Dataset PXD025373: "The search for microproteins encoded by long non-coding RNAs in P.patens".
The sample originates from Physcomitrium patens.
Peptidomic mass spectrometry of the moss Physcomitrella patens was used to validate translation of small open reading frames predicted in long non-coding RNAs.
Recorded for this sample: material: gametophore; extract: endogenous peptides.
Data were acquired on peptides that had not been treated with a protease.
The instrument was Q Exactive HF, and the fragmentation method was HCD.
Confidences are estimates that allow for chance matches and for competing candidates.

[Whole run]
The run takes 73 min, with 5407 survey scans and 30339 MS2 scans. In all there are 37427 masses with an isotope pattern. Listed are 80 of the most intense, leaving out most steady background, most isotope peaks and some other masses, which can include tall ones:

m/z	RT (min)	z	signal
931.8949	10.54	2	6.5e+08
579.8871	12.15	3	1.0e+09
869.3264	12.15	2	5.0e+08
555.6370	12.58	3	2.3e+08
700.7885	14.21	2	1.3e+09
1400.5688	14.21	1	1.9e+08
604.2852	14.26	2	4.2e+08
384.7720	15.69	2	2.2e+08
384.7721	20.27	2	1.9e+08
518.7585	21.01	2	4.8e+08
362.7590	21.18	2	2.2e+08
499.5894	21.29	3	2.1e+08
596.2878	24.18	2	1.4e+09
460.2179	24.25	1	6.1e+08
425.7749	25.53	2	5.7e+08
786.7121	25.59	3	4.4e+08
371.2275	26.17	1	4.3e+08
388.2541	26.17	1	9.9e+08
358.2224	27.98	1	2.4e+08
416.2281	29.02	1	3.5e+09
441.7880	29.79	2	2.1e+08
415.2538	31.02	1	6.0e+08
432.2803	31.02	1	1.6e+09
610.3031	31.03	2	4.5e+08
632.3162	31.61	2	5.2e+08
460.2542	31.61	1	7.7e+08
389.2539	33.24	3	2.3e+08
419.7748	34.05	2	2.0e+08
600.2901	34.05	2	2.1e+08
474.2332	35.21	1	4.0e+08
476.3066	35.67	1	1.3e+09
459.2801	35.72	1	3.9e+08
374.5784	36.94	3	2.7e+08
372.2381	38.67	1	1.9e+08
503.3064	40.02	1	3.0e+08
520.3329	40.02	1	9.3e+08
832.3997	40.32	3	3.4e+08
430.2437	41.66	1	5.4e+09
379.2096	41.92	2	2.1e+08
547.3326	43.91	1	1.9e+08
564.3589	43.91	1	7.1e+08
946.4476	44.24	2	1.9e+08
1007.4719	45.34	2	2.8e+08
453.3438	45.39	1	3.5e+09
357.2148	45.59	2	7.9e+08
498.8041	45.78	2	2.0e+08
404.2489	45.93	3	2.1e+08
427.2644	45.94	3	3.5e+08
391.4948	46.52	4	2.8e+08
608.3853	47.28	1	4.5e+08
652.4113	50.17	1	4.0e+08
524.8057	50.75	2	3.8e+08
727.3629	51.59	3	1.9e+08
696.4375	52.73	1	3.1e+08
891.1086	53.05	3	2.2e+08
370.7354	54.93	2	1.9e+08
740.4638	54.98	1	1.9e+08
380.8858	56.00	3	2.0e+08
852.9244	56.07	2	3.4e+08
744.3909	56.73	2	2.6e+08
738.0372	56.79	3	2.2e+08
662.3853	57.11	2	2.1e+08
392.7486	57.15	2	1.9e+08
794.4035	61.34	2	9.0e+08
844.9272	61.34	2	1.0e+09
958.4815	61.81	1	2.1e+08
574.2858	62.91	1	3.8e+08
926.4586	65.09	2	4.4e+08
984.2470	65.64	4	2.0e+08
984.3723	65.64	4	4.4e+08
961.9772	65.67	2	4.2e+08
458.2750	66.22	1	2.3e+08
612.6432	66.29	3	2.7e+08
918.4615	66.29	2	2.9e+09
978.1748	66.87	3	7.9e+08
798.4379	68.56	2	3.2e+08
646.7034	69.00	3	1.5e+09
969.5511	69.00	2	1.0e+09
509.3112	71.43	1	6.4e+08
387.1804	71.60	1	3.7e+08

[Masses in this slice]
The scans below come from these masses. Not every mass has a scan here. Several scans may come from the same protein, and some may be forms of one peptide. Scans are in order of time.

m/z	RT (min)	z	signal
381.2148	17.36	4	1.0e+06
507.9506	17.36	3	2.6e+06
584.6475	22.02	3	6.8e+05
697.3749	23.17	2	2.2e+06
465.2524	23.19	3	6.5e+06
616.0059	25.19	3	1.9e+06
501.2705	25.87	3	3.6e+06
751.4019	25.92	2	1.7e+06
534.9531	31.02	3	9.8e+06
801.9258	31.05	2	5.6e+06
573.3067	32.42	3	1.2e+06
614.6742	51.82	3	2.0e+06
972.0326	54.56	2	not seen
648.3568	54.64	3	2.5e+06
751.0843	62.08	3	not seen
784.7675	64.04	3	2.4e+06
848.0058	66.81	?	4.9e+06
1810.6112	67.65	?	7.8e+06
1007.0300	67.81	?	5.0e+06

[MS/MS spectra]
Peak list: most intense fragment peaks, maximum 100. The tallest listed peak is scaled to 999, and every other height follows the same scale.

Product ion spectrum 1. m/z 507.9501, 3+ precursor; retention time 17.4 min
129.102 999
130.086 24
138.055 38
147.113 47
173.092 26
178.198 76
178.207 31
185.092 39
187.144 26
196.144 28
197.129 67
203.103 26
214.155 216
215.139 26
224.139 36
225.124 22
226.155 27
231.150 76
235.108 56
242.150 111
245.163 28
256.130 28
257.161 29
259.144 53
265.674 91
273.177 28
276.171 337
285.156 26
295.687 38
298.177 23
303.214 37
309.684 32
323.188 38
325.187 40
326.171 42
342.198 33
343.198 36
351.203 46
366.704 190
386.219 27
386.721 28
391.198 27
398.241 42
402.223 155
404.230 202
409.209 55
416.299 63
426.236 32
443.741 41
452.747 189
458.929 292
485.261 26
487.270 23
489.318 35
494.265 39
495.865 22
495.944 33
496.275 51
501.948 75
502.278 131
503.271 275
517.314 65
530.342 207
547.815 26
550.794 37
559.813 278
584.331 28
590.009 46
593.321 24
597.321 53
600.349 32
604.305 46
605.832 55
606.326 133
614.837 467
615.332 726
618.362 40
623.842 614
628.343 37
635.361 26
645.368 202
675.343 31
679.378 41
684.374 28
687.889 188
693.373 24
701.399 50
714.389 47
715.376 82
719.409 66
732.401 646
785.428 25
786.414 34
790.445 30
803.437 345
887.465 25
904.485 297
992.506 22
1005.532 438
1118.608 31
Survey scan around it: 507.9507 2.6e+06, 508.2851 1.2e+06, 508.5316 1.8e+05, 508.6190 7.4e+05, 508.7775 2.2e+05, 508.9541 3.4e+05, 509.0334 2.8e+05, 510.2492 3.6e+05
Sequence: FKQITTASDNLRK, probability 0.99
Annotation: 147.113 y1, 303.214 y2, 416.299 y3, 530.342 y4, 265.674 y4 2+, 645.368 y5, 323.188 y5 2+, 732.401 y6, 366.704 y6 2+, 803.437 y7, 402.223 y7 2+, 904.485 y8, 452.747 y8 2+, 1005.532 y9, 503.271 y9 2+, 1118.608 y10, 559.813 y10 2+, 623.842 y11 2+, 687.889 y12 2+, 458.929 y12 3+, 276.171 b2, 404.230 b3, 517.314 b4, 618.362 b5, 309.684 b5 2+, 719.409 b6, 790.445 b7, 992.506 b9, 129.102 y1-H2O, 130.086 y1-NH3, 257.161 y4-NH3 2+, 628.343 y5-NH3, 714.389 y6-H2O, 715.376 y6-NH3, 785.428 y7-H2O, 786.414 y7-NH3, 887.465 y8-NH3, 443.741 y8-H2O 2+, 494.265 y9-H2O 2+, 614.837 y11-H2O 2+, 615.332 y11-NH3 2+, 259.144 b2-NH3, 386.219 b3-H2O, 600.349 b5-H2O, 701.399 b6-H2O, 351.203 b6-H2O 2+, 386.721 b7-H2O 2+, 489.318 a4, 501.948 precursor-H2O 3+, 502.278 precursor-NH3 3+, 173.092 int(TA), 185.092 int(TT-H2O), 187.144 int(IT-CO), 197.129 int(IT-H2O), 203.103 int(TT), 214.155 int(QI-CO), 215.139 int(IT), 242.150 int(QI), 325.187 int(QIT-H2O), 343.198 int(QIT)

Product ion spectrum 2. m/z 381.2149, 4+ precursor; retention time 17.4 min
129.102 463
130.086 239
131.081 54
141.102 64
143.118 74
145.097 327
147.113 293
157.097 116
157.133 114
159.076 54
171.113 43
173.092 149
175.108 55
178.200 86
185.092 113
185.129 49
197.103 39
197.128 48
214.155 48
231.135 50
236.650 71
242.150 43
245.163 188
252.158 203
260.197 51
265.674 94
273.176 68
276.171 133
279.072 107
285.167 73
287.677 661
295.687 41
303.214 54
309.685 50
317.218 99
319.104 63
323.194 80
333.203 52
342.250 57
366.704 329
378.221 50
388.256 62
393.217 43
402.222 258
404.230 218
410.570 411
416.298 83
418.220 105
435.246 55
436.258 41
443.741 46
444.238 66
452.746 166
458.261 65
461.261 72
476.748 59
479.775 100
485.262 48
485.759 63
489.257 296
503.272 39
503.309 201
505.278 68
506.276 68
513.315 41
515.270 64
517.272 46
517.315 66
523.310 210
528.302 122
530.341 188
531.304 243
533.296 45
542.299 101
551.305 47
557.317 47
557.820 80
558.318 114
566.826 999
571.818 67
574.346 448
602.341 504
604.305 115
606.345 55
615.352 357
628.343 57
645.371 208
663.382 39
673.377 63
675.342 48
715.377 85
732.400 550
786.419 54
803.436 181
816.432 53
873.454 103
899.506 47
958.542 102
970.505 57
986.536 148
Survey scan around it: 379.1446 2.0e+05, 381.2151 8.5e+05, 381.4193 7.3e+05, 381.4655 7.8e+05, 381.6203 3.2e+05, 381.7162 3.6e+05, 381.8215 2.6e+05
The same neutral mass as scan 1, at another charge and at about the same time. Shared peaks include scan 1's y4 2+, y5, y6, y6 2+, y7, y7 2+, y8 2+ and y9 2+.
Sequence: FKQITTASDNLRK, probability 0.99
Annotation: 147.113 y1, 303.214 y2, 416.298 y3, 530.341 y4, 265.674 y4 2+, 645.371 y5, 732.400 y6, 366.704 y6 2+, 803.436 y7, 402.222 y7 2+, 452.746 y8 2+, 503.272 y9 2+, 276.171 b2, 404.230 b3, 517.315 b4, 309.685 b5 2+, 129.102 y1-H2O, 130.086 y1-NH3, 513.315 y4-NH3, 628.343 y5-NH3, 715.377 y6-NH3, 393.217 y7-H2O 2+, 443.741 y8-H2O 2+, 444.238 y8-NH3 2+, 551.305 y10-NH3 2+
Likely co-fragmented peptide: AGRFGLAPSANRKSTAGLK (5+, m/z 381.22): 260.197 y2, 285.167 b3, 317.218 y3, 388.256 y4, 489.257 b5, 602.341 b6, 673.377 b7

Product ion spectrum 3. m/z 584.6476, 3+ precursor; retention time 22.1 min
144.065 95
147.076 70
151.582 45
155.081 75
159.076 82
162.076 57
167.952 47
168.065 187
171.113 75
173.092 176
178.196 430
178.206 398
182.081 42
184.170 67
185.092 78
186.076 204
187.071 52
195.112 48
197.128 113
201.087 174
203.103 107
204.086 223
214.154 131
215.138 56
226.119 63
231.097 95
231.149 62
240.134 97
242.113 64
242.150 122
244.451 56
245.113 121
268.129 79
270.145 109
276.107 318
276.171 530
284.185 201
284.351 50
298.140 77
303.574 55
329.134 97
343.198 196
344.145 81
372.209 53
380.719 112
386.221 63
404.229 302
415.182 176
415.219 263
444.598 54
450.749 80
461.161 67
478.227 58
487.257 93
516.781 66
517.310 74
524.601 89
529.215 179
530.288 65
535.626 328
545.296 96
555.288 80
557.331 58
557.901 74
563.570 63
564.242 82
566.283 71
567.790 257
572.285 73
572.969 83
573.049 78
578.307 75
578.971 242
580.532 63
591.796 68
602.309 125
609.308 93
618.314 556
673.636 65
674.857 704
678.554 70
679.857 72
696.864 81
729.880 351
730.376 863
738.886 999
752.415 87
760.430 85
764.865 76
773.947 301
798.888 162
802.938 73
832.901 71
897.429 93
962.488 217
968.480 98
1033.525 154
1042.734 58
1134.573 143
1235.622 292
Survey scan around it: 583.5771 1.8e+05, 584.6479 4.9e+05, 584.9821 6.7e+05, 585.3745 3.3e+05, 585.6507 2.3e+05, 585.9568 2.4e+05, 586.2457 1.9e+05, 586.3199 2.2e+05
Compared with scan 2, this peptide measures about 230.09 Da heavier. Shared peaks include that scan's b2, b3 and b4. Shifted by that mass, divided by the ion's charge: scan 2's y4 to 760.430 (y6 here), y4 2+ to 380.719 (y6 2+ here), y6 to 962.488 (y8 here), y7 to 1033.525 (y9 here), y8 2+ to 567.790 (y10 2+ here).
Sequence: FKQITTASDNLRKET, probability 0.99
Annotation: 760.430 y6, 380.719 y6 2+, 962.488 y8, 1033.525 y9, 1134.573 y10, 567.790 y10 2+, 1235.622 y11, 618.314 y11 2+, 674.857 y12 2+, 738.886 y13 2+, 802.938 y14 2+, 535.626 y14 3+, 276.171 b2, 404.229 b3, 517.310 b4, 752.415 b13 2+, 231.097 y2-H2O, 372.209 y6-NH3 2+, 609.308 y11-H2O 2+, 729.880 y13-H2O 2+, 730.376 y13-NH3 2+, 386.221 b3-H2O, 679.857 b12-NH3 2+, 578.971 precursor-NH3 3+, 155.081 int(TA-H2O), 159.076 int(AS), 173.092 int(TA), 185.092 int(TT-H2O), 197.128 int(IT-H2O), 203.103 int(TT), 214.154 int(QI-CO), 215.138 int(IT), 242.150 int(QI), 343.198 int(QIT)

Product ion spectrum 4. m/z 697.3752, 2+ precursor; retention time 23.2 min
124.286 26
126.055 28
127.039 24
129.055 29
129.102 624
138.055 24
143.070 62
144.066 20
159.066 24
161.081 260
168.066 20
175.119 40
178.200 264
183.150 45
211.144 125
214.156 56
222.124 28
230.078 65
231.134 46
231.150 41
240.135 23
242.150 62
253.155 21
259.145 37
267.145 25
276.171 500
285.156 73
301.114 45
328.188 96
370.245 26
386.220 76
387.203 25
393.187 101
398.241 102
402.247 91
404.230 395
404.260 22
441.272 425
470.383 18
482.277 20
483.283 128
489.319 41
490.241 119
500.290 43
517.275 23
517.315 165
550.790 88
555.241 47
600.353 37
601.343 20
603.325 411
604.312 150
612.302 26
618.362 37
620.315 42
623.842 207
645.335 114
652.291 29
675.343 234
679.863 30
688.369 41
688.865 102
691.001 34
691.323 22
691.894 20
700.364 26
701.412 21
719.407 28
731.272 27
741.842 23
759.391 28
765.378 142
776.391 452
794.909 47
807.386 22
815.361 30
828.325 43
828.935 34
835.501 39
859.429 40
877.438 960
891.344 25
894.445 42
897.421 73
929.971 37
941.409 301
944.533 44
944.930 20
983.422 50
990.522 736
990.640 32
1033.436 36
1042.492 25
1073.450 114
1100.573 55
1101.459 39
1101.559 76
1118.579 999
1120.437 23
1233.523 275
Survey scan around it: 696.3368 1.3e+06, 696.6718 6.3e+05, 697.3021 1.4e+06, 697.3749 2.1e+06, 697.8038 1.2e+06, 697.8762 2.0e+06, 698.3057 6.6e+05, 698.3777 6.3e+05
Against scan 1, the neutral mass is about 128.09 Da lighter. Recurring here: scan 1's b2, b3, b4, b5 and b6. Moved by the same mass: that scan's y2 to 175.119 (y1 here), y4 to 402.247 (y3 here), y5 to 517.275 (y4 here), y6 to 604.312 (y5 here), y7 to 675.343 (y6 here).
Sequence: FKQITTASDNLR, probability 0.99
Annotation: 175.119 y1, 402.247 y3, 517.275 y4, 604.312 y5, 675.343 y6, 776.391 y7, 877.438 y8, 990.522 y9, 1118.579 y10, 623.842 y11 2+, 276.171 b2, 404.230 b3, 517.315 b4, 618.362 b5, 719.407 b6, 859.429 y8-H2O, 1100.573 y10-H2O, 1101.559 y10-NH3, 550.790 y10-H2O 2+, 259.145 b2-NH3, 386.220 b3-H2O, 387.203 b3-NH3, 500.290 b4-NH3, 600.353 b5-H2O, 489.319 a4, 688.369 precursor-H2O 2+, 688.865 precursor-NH3 2+, 214.156 int(QI-CO), 230.078 int(DN), 242.150 int(QI), 370.245 int(KQI)

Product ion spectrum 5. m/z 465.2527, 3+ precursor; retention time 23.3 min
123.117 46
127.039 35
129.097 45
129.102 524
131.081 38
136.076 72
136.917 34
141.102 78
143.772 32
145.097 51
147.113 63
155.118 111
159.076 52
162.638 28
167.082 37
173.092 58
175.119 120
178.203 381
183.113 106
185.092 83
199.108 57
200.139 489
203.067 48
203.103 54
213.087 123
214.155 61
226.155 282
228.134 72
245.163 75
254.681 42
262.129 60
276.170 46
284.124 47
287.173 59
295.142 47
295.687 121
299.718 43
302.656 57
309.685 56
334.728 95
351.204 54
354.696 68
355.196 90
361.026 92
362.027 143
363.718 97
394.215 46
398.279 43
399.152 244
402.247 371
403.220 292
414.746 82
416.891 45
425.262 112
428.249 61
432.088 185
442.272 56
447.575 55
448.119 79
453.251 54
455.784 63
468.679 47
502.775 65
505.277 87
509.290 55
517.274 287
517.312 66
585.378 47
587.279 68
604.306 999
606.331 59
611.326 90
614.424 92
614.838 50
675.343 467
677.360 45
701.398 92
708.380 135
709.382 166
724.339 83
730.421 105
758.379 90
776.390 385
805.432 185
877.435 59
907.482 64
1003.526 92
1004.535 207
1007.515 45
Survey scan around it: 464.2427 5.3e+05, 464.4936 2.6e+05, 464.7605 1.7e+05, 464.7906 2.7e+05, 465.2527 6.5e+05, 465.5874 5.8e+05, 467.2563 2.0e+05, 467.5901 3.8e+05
The same neutral mass as scan 4, in a different charge state and at about the same time. Recurring here: scan 4's b4, y1, y3, y4, y5, y6, y7 and y8.
Sequence: FKQITTASDNLR, probability 0.99
Annotation: 175.119 y1, 402.247 y3, 517.274 y4, 604.306 y5, 302.656 y5 2+, 675.343 y6, 776.390 y7, 877.435 y8, 276.170 b2, 517.312 b4, 309.685 b5 2+, 587.279 y5-NH3, 758.379 y7-H2O, 614.838 y11-H2O 2+, 701.398 b6-H2O, 351.204 b6-H2O 2+
Likely co-fragmented peptide: NLPDADPKPTPPADHLR (4+, m/z 464.24): 228.134 b2, 425.262 y3, 611.326 y5, 708.380 y6, 805.432 y7, 1003.526 y9

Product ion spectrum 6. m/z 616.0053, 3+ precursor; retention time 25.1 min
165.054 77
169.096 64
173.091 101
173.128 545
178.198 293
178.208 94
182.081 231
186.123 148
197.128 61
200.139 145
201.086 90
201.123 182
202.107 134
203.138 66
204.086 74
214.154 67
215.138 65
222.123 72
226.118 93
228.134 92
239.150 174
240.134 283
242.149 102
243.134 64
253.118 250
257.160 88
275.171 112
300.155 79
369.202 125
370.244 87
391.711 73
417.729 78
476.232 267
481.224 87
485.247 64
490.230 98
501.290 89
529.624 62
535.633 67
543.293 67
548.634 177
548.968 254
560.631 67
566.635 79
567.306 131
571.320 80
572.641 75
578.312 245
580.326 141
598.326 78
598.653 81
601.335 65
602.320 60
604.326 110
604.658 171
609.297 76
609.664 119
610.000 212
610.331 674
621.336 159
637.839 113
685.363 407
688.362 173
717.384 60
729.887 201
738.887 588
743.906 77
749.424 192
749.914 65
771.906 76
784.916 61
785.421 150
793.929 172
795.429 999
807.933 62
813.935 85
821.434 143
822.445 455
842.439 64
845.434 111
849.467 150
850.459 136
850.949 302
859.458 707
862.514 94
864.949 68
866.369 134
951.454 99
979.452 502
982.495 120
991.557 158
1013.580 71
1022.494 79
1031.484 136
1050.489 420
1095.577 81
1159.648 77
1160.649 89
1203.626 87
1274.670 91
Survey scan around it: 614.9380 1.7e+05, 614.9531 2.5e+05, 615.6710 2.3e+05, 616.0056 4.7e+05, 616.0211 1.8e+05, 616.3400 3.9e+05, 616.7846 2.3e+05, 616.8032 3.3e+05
Sequence: KQITTASDNLRKETQL, probability 0.99
Annotation: 501.290 y8 2+, 1203.626 y10, 602.320 y10 2+, 1274.670 y11, 637.839 y11 2+, 688.362 y12 2+, 738.887 y13 2+, 795.429 y14 2+, 859.458 y15 2+, 257.160 b2, 370.244 b3, 845.434 b8, 793.929 b14 2+, 242.149 y2-H2O, 243.134 y2-NH3, 729.887 y13-H2O 2+, 850.459 y15-H2O 2+, 850.949 y15-NH3 2+, 239.150 b2-H2O, 240.134 b2-NH3, 785.421 b14-NH3 2+, 610.000 precursor-H2O 3+, 610.331 precursor-NH3 3+

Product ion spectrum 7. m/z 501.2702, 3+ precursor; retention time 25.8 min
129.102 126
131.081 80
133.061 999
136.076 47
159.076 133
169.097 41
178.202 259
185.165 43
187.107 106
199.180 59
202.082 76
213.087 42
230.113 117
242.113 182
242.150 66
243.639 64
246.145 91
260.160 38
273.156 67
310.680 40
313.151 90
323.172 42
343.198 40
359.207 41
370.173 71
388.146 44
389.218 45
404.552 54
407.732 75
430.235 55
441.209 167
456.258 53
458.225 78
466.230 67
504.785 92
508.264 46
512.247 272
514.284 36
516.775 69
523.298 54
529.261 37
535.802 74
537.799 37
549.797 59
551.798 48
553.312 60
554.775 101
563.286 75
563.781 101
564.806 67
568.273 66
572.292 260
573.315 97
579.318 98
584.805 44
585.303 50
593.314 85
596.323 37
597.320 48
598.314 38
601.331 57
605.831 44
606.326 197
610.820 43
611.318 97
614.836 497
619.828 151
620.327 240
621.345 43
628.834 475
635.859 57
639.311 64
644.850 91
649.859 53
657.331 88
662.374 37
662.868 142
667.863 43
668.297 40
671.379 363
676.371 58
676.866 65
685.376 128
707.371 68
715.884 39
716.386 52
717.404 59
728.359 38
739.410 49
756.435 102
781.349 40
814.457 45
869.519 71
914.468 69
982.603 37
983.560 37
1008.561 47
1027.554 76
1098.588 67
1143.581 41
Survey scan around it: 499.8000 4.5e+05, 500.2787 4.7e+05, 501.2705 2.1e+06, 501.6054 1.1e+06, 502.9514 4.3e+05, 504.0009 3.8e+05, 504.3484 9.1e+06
Sequence: ASDNLRKETQLIN, probability 0.99
Annotation: 133.061 y1, 246.145 y2, 715.884 y12 2+, 159.076 b2, 388.146 b4, 657.331 b6, 914.468 b8, 508.264 b9 2+, 1143.581 b10, 572.292 b10 2+, 628.834 b11 2+, 685.376 b12 2+, 983.560 y8-H2O, 707.371 y12-NH3 2+, 563.286 b10-H2O 2+, 563.781 b10-NH3 2+, 619.828 b11-H2O 2+, 676.371 b12-H2O 2+, 676.866 b12-NH3 2+, 131.081 a2, 343.198 int(TQL), 716.386 y12 2+ 13C

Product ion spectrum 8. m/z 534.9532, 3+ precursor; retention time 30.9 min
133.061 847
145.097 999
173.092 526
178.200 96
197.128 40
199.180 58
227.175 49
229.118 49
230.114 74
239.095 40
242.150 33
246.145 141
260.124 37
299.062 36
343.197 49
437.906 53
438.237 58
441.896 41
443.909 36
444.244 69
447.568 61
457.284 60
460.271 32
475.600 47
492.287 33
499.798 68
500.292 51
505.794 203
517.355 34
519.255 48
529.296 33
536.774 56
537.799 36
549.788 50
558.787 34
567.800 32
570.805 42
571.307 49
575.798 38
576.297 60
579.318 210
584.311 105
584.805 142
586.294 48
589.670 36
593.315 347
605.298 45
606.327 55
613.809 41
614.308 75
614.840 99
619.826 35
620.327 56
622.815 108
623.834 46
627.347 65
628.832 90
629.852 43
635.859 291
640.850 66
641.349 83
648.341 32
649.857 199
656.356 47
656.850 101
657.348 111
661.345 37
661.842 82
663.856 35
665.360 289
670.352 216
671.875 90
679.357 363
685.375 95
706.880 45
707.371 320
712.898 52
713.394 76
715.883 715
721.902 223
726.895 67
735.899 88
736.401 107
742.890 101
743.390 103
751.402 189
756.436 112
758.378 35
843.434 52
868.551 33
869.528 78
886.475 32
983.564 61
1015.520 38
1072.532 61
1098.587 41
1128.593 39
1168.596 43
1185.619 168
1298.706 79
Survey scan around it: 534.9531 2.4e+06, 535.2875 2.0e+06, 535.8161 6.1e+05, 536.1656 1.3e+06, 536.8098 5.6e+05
Relative to scan 7, the neutral mass is about 101.05 Da heavier. The peaks in common include scan 7's y1, y2 and y12 2+. Moved by the same mass, divided by the ion's charge: scan 7's b2 to 260.124 (b3 here), b6 to 758.378 (b7 here), b8 to 1015.520 (b9 here), b9 2+ to 558.787 (b10 2+ here), b10 2+ to 622.815 (b11 2+ here).
Sequence: TASDNLRKETQLIN, probability 0.99
Annotation: 133.061 y1, 246.145 y2, 715.883 y12 2+, 751.402 y13 2+, 173.092 b2, 260.124 b3, 758.378 b7, 886.475 b8, 1015.520 b9, 558.787 b10 2+, 622.815 b11 2+, 679.357 b12 2+, 735.899 b13 2+, 229.118 y2-NH3, 571.307 y5-NH3, 983.564 y8-H2O, 492.287 y8-H2O 2+, 663.856 y11-NH3 2+, 706.880 y12-H2O 2+, 707.371 y12-NH3 2+, 742.890 y13-NH3 2+, 613.809 b11-H2O 2+, 670.352 b12-H2O 2+, 726.895 b13-H2O 2+, 145.097 a2, 199.180 int(LI-CO), 227.175 int(LI), 230.114 int(TQ), 242.150 int(QL), 343.197 int(TQL), 736.401 b13 2+ 13C, 743.390 y13-NH3 2+ 13C

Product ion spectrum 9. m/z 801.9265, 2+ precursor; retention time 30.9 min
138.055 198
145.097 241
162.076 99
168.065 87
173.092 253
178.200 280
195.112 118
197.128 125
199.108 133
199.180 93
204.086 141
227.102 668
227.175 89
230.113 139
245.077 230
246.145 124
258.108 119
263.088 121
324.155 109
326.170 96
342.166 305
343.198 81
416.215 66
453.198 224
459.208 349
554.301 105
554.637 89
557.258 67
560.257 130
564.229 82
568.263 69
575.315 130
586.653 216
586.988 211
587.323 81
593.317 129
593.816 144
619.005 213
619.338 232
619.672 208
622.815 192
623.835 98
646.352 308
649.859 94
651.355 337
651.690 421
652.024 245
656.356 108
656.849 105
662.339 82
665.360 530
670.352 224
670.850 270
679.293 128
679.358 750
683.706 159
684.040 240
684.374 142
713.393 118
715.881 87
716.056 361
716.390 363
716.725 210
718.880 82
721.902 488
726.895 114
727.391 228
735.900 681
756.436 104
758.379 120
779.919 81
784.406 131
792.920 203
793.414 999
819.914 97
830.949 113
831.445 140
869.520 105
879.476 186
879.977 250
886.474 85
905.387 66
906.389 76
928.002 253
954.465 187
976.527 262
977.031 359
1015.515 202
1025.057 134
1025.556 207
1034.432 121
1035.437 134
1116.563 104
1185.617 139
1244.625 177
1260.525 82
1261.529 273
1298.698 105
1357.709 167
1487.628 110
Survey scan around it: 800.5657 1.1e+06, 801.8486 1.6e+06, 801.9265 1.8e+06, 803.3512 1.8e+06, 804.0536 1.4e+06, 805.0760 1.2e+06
Same neutral mass as scan 8, in a different charge state and at about the same time. Recurring here: scan 8's b7, b8, b9, b11 2+, b12 2+, b13 2+, y2 and y12 2+.
Sequence: TASDNLRKETQLIN, probability 0.99
Annotation: 246.145 y2, 715.881 y12 2+, 173.092 b2, 758.379 b7, 886.474 b8, 1015.515 b9, 1116.563 b10, 1244.625 b11, 622.815 b11 2+, 1357.709 b12, 679.358 b12 2+, 735.900 b13 2+, 670.352 b12-H2O 2+, 670.850 b12-NH3 2+, 726.895 b13-H2O 2+, 727.391 b13-NH3 2+, 145.097 a2, 792.920 precursor-H2O 2+, 793.414 precursor-NH3 2+, 343.198 int(TQL)

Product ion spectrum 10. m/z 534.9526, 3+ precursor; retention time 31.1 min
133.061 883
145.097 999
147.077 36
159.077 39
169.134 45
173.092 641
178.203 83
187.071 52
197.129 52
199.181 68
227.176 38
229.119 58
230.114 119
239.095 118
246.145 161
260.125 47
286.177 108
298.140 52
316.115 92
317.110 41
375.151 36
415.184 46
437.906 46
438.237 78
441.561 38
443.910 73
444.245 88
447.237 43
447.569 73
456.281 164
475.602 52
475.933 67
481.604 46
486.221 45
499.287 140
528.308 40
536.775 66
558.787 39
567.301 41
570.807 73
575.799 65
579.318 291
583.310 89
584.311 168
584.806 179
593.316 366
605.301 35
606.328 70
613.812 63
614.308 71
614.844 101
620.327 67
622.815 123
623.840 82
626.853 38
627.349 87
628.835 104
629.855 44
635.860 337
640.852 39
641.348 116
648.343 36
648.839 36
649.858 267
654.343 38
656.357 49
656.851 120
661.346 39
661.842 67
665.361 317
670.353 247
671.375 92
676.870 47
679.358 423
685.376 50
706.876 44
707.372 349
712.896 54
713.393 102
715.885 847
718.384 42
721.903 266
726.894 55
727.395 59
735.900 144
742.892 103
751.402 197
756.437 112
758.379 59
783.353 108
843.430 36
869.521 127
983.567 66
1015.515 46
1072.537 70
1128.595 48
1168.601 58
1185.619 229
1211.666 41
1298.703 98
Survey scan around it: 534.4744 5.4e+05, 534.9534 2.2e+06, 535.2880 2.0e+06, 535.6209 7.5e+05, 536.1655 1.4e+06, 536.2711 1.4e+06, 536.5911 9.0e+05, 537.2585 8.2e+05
Same precursor as scan 8 and at about the same time. Shared peaks include that scan's b10 2+, b11 2+, b12 2+, b13 2+, y1, y2, y12 2+ and y13 2+.
Sequence: TASDNLRKETQLIN, probability 0.99
Annotation: 133.061 y1, 246.145 y2, 715.885 y12 2+, 751.402 y13 2+, 173.092 b2, 260.125 b3, 375.151 b4, 758.379 b7, 1015.515 b9, 558.787 b10 2+, 622.815 b11 2+, 679.358 b12 2+, 735.900 b13 2+, 229.119 y2-NH3, 983.567 y8-H2O, 1211.666 y10-NH3, 706.876 y12-H2O 2+, 707.372 y12-NH3 2+, 742.892 y13-NH3 2+, 613.812 b11-H2O 2+, 614.308 b11-NH3 2+, 670.353 b12-H2O 2+, 726.894 b13-H2O 2+, 145.097 a2, 159.077 int(AS), 199.181 int(LI-CO), 227.176 int(LI), 230.114 int(TQ), 317.110 int(SDN), 456.281 int(TQLI), 727.395 b13-H2O 2+ 13C

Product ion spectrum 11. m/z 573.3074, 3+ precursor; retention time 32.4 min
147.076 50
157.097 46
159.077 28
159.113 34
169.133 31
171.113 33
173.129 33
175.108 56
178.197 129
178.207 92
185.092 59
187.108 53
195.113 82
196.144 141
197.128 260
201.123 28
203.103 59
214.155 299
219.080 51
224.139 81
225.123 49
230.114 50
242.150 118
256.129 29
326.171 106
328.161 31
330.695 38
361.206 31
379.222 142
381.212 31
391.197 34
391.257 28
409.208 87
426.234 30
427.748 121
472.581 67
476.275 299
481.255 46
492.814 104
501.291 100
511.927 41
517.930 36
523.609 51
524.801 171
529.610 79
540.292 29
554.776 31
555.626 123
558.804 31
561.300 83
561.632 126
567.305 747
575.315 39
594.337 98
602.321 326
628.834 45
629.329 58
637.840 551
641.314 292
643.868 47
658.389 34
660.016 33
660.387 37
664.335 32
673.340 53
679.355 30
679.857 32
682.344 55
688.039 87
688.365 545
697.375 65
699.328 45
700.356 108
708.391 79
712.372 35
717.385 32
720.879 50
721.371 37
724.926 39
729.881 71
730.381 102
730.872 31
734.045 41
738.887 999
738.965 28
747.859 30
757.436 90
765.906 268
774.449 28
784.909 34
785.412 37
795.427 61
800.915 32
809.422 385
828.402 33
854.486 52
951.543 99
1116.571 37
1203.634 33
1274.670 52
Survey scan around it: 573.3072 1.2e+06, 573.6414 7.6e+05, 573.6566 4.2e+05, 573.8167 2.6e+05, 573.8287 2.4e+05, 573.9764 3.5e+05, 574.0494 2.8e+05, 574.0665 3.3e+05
Against scan 6, the neutral mass is about 128.09 Da lighter. Shared peaks include that scan's y8 2+, y10, y11, y11 2+, y12 2+, y13 2+ and y14 2+. Shifted by that mass, divided by the ion's charge: scan 6's b3 to 242.150 (b2 here), b14 2+ to 729.881 (b13 2+ here).
Sequence: QITTASDNLRKETQL, probability 0.99
Annotation: 361.206 y3, 774.449 y6, 501.291 y8 2+, 558.804 y9 2+, 1203.634 y10, 1274.670 y11, 637.840 y11 2+, 688.365 y12 2+, 738.887 y13 2+, 795.427 y14 2+, 242.150 b2, 602.321 b6, 679.355 b12 2+, 729.881 b13 2+, 628.834 y11-H2O 2+, 629.329 y11-NH3 2+, 224.139 b2-H2O, 225.123 b2-NH3, 326.171 b3-NH3, 426.234 b4-H2O, 699.328 b7-H2O, 720.879 b13-H2O 2+, 721.371 b13-NH3 2+, 784.909 b14-H2O 2+, 214.155 a2, 567.305 precursor-H2O 3+, 159.077 int(AS), 175.108 int(TT-CO), 185.092 int(TT-H2O), 203.103 int(TT), 230.114 int(TQ), 679.857 b12 2+ 13C, 730.381 b13 2+ 13C, 785.412 b14-H2O 2+ 13C

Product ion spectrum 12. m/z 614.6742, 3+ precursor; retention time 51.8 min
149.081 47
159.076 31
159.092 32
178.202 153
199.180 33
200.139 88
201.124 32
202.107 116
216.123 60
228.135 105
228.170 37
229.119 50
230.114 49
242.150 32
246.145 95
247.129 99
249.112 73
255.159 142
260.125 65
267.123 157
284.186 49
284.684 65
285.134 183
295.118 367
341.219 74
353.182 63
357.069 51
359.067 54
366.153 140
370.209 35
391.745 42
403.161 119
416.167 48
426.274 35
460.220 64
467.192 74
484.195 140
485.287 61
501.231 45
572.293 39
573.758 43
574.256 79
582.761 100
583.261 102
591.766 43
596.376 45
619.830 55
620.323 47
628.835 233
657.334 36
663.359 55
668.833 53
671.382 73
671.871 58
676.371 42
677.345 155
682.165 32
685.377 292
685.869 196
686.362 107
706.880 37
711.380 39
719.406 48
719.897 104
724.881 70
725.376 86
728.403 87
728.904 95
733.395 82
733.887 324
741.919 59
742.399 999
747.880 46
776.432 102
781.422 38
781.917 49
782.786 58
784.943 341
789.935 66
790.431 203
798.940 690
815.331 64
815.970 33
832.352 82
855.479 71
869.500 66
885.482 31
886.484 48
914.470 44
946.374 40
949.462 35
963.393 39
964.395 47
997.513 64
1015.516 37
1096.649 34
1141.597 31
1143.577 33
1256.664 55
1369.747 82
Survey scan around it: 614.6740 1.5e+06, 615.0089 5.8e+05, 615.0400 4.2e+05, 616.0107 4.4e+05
Compared with scan 7, this peptide measures about 340.21 Da heavier. Recurring here: scan 7's b2, b6, b8, b10, b10 2+, b11 2+, b12 2+ and y2.
Sequence: ASDNLRKETQLINIIN, probability 0.99
Annotation: 246.145 y2, 159.076 b2, 501.231 b5, 657.334 b6, 914.470 b8, 1015.516 b9, 1143.577 b10, 572.293 b10 2+, 1256.664 b11, 628.835 b11 2+, 1369.747 b12, 685.377 b12 2+, 742.399 b13 2+, 798.940 b14 2+, 855.479 b15 2+, 228.135 y2-H2O, 229.119 y2-NH3, 341.219 y3-H2O, 997.513 b9-H2O, 619.830 b11-H2O 2+, 620.323 b11-NH3 2+, 676.371 b12-H2O 2+, 733.395 b13-H2O 2+, 733.887 b13-NH3 2+, 789.935 b14-H2O 2+, 790.431 b14-NH3 2+, 230.114 int(TQ), 242.150 int(QL)

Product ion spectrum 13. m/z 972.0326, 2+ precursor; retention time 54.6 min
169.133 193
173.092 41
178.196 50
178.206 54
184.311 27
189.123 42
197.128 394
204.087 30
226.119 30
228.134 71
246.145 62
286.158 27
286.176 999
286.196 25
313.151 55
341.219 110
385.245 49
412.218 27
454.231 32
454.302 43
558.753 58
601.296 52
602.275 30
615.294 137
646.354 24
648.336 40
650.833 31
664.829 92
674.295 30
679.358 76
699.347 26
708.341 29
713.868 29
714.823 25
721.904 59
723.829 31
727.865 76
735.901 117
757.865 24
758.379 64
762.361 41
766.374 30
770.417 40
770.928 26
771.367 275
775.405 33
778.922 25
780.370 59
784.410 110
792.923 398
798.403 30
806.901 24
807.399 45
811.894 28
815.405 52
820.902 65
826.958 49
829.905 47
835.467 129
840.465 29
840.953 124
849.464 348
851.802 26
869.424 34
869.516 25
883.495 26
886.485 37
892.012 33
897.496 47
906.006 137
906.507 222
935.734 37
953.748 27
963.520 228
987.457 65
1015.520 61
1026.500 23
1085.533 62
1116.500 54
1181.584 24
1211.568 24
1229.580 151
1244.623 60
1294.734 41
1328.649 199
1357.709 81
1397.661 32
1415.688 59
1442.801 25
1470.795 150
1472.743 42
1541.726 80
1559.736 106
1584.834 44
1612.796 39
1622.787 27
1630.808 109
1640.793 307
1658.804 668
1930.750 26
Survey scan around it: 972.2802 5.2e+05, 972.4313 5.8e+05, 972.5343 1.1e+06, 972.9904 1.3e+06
Relative to scan 12, this peptide measures about 101.05 Da heavier. Shared peaks include that scan's y2. Moved by the same mass: that scan's b5 to 602.275 (b6 here), b6 to 758.379 (b7 here), b8 to 1015.520 (b9 here), b10 to 1244.623 (b11 here), b11 to 1357.709 (b12 here).
Sequence: TASDNLRKETQLINIIN, probability 0.99
Annotation: 246.145 y2, 173.092 b2, 602.275 b6, 758.379 b7, 1015.520 b9, 1244.623 b11, 1357.709 b12, 679.358 b12 2+, 1470.795 b13, 735.901 b13 2+, 1584.834 b14, 792.923 b14 2+, 849.464 b15 2+, 906.006 b16 2+, 228.134 y2-H2O, 341.219 y3-H2O, 784.410 b14-NH3 2+, 840.465 b15-H2O 2+, 840.953 b15-NH3 2+, 897.496 b16-NH3 2+, 1442.801 a13, 963.520 precursor-NH3 2+, 454.302 int(LINI), 906.507 b16 2+ 13C

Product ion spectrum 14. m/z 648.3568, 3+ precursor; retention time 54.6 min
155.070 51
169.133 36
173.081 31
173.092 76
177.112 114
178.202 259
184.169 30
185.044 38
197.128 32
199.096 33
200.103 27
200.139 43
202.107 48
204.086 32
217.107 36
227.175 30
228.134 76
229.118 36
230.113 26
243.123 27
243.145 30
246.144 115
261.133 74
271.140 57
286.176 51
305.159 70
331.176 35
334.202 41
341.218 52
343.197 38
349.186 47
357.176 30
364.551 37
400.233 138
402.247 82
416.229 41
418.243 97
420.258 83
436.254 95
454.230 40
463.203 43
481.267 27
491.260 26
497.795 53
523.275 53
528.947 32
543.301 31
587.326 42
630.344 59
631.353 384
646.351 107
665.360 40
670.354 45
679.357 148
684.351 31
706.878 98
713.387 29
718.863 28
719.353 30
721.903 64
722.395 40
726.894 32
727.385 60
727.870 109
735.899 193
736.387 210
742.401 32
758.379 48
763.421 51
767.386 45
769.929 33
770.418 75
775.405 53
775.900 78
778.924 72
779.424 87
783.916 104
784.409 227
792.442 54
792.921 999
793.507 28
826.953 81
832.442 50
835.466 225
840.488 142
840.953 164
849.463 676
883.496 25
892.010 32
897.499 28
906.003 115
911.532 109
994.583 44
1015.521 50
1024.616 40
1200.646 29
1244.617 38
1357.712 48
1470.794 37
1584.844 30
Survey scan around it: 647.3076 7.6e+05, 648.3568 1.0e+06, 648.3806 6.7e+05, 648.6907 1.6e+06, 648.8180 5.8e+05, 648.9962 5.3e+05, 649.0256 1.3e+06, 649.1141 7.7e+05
Same neutral mass as scan 13, at another charge and at about the same time. The peaks in common include that scan's b12 2+, b13, b13 2+, b14, b14 2+, b15 2+, b16 2+ and y2.
Sequence: TASDNLRKETQLINIIN, probability 0.99
Annotation: 246.144 y2, 173.092 b2, 758.379 b7, 1015.521 b9, 1244.617 b11, 1357.712 b12, 679.357 b12 2+, 1470.794 b13, 735.899 b13 2+, 1584.844 b14, 792.921 b14 2+, 849.463 b15 2+, 906.003 b16 2+, 228.134 y2-H2O, 229.118 y2-NH3, 341.218 y3-H2O, 670.354 b12-H2O 2+, 726.894 b13-H2O 2+, 727.385 b13-NH3 2+, 783.916 b14-H2O 2+, 784.409 b14-NH3 2+, 840.953 b15-NH3 2+, 897.499 b16-NH3 2+, 227.175 int(LI), 230.113 int(TQ), 343.197 int(TQL)

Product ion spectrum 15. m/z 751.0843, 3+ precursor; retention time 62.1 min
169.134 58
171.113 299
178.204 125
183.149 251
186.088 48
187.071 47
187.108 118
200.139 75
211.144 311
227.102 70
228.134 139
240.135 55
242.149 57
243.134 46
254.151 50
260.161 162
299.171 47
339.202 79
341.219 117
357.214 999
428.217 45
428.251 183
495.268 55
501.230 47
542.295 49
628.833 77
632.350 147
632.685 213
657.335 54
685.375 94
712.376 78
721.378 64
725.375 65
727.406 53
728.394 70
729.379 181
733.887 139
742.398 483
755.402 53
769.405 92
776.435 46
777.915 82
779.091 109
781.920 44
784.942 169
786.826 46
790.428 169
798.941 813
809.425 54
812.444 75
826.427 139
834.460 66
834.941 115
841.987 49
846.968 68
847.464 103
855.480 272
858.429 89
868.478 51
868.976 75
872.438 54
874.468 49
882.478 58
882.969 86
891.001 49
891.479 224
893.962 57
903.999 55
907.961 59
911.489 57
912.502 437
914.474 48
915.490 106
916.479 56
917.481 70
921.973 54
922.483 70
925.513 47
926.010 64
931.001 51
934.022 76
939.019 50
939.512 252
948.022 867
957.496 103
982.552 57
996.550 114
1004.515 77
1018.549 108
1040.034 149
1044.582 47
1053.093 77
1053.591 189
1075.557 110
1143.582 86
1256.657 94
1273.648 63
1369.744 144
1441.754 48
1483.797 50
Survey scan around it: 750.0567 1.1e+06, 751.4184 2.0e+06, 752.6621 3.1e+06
Relative to scan 12, the neutral mass is about 409.23 Da heavier. Shared peaks include that scan's b10, b11, b11 2+, b12, b12 2+, b13 2+, b14 2+ and b15 2+.
Sequence: ASDNLRKETQLINIINAPLQ, probability 0.99
Annotation: 260.161 y2, 357.214 y3, 428.251 y4, 542.295 y5, 727.406 y19 3+, 501.230 b5, 657.335 b6, 914.474 b8, 1143.582 b10, 1256.657 b11, 628.833 b11 2+, 1369.744 b12, 685.375 b12 2+, 1483.797 b13, 742.398 b13 2+, 798.941 b14 2+, 855.480 b15 2+, 912.502 b16 2+, 948.022 b17 2+, 996.550 b18 2+, 1053.093 b19 2+, 243.134 y2-NH3, 339.202 y3-H2O, 733.887 b13-NH3 2+, 790.428 b14-NH3 2+, 846.968 b15-NH3 2+, 903.999 b16-NH3 2+, 939.019 b17-H2O 2+, 939.512 b17-NH3 2+, 1044.582 b19-NH3 2+, 183.149 int(PL-CO), 186.088 int(NA), 200.139 int(NL-CO), 211.144 int(PL), 228.134 int(NL), 341.219 int(LIN), 847.464 b15-NH3 2+ 13C, 1053.591 b19 2+ 13C
Likely co-fragmented peptide: VAAGESITFVNNKGFPHNVVF (3+, m/z 749.72): 171.113 b2, 242.149 b3, 299.171 b4, 428.217 b5, 712.376 y6, 729.379 b8

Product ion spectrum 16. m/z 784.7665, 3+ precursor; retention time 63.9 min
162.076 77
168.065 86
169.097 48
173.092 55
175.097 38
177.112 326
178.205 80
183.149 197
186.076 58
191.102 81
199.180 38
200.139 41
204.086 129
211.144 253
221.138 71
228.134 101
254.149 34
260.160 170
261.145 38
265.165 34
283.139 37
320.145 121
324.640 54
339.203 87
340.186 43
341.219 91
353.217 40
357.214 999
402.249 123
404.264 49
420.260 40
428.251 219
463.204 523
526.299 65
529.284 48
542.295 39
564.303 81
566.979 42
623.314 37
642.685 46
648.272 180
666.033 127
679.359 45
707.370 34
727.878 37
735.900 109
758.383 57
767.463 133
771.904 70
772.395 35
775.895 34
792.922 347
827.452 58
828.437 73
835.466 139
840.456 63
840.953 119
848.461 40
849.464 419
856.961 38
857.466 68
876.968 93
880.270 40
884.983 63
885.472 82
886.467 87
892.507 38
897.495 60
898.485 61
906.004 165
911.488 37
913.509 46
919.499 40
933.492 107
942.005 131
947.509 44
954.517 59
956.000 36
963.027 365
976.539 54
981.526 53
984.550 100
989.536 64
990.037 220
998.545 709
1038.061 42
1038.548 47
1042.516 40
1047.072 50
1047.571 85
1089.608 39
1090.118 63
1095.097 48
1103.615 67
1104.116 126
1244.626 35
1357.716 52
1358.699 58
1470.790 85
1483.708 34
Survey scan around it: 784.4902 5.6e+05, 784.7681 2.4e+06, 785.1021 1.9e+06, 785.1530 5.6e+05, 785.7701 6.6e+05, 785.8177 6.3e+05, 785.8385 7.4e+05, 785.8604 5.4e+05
Compared with scan 15, the neutral mass is about 101.05 Da heavier. Shared peaks include that scan's y2, y3, y4 and y5. Shifted by that mass, divided by the ion's charge: that scan's b6 to 758.383 (b7 here), b10 to 1244.626 (b11 here), b11 to 1357.716 (b12 here), b11 2+ to 679.359 (b12 2+ here), b12 to 1470.790 (b13 here).
Sequence: TASDNLRKETQLINIINAPLQ, probability 0.99
Annotation: 260.160 y2, 357.214 y3, 428.251 y4, 542.295 y5, 173.092 b2, 758.383 b7, 886.467 b8, 1244.626 b11, 1357.716 b12, 679.359 b12 2+, 1470.790 b13, 735.900 b13 2+, 792.922 b14 2+, 849.464 b15 2+, 906.004 b16 2+, 963.027 b17 2+, 998.545 b18 2+, 1047.072 b19 2+, 1103.615 b20 2+, 339.203 y3-H2O, 340.186 y3-NH3, 840.456 b15-H2O 2+, 840.953 b15-NH3 2+, 897.495 b16-NH3 2+, 954.517 b17-NH3 2+, 989.536 b18-H2O 2+, 990.037 b18-NH3 2+, 1038.061 b19-H2O 2+, 1095.097 b20-NH3 2+, 169.097 int(AP), 183.149 int(PL-CO), 200.139 int(NL-CO), 211.144 int(PL), 228.134 int(NL), 283.139 int(NAP), 341.219 int(LIN), 1047.571 b19 2+ 13C, 1104.116 b20 2+ 13C

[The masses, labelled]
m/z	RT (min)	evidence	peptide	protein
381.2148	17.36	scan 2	FKQITTASDNLRK	Uncharacterized protein (A0A2K1JIX3)
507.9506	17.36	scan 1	FKQITTASDNLRK	Uncharacterized protein (A0A2K1JIX3)
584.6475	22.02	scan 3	FKQITTASDNLRKET	Uncharacterized protein (A0A2K1JIX3)
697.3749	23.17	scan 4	FKQITTASDNLR	Uncharacterized protein (A0A2K1JIX3)
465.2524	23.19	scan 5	FKQITTASDNLR	Uncharacterized protein (A0A2K1JIX3)
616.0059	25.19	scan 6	KQITTASDNLRKETQL	Uncharacterized protein (A0A2K1JIX3)
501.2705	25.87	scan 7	ASDNLRKETQLIN	Uncharacterized protein (A0A2K1JIX3)
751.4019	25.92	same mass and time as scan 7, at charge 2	ASDNLRKETQLIN	Uncharacterized protein (A0A2K1JIX3)
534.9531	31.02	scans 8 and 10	TASDNLRKETQLIN	Uncharacterized protein (A0A2K1JIX3)
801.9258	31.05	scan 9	TASDNLRKETQLIN	Uncharacterized protein (A0A2K1JIX3)
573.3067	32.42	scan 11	QITTASDNLRKETQL	Uncharacterized protein (A0A2K1JIX3)
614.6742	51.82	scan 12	ASDNLRKETQLINIIN	Uncharacterized protein (A0A2K1JIX3)
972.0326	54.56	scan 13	TASDNLRKETQLINIIN	Uncharacterized protein (A0A2K1JIX3)
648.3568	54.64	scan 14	TASDNLRKETQLINIIN	Uncharacterized protein (A0A2K1JIX3)
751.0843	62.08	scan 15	ASDNLRKETQLINIINAPLQ	Uncharacterized protein (A0A2K1JIX3)
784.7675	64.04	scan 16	TASDNLRKETQLINIINAPLQ	Uncharacterized protein (A0A2K1JIX3)
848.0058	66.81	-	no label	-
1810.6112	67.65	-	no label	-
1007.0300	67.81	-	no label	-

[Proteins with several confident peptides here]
- Scans 1, 2, 3, 4, 5, 6, 7, 8, 9, 10, 11, 12, 13, 14, 15 and 16: 11 peptides of Uncharacterized protein (LOC112291799, A0A2K1JIX3). These scans cover residues 35-60 of its 543 residues.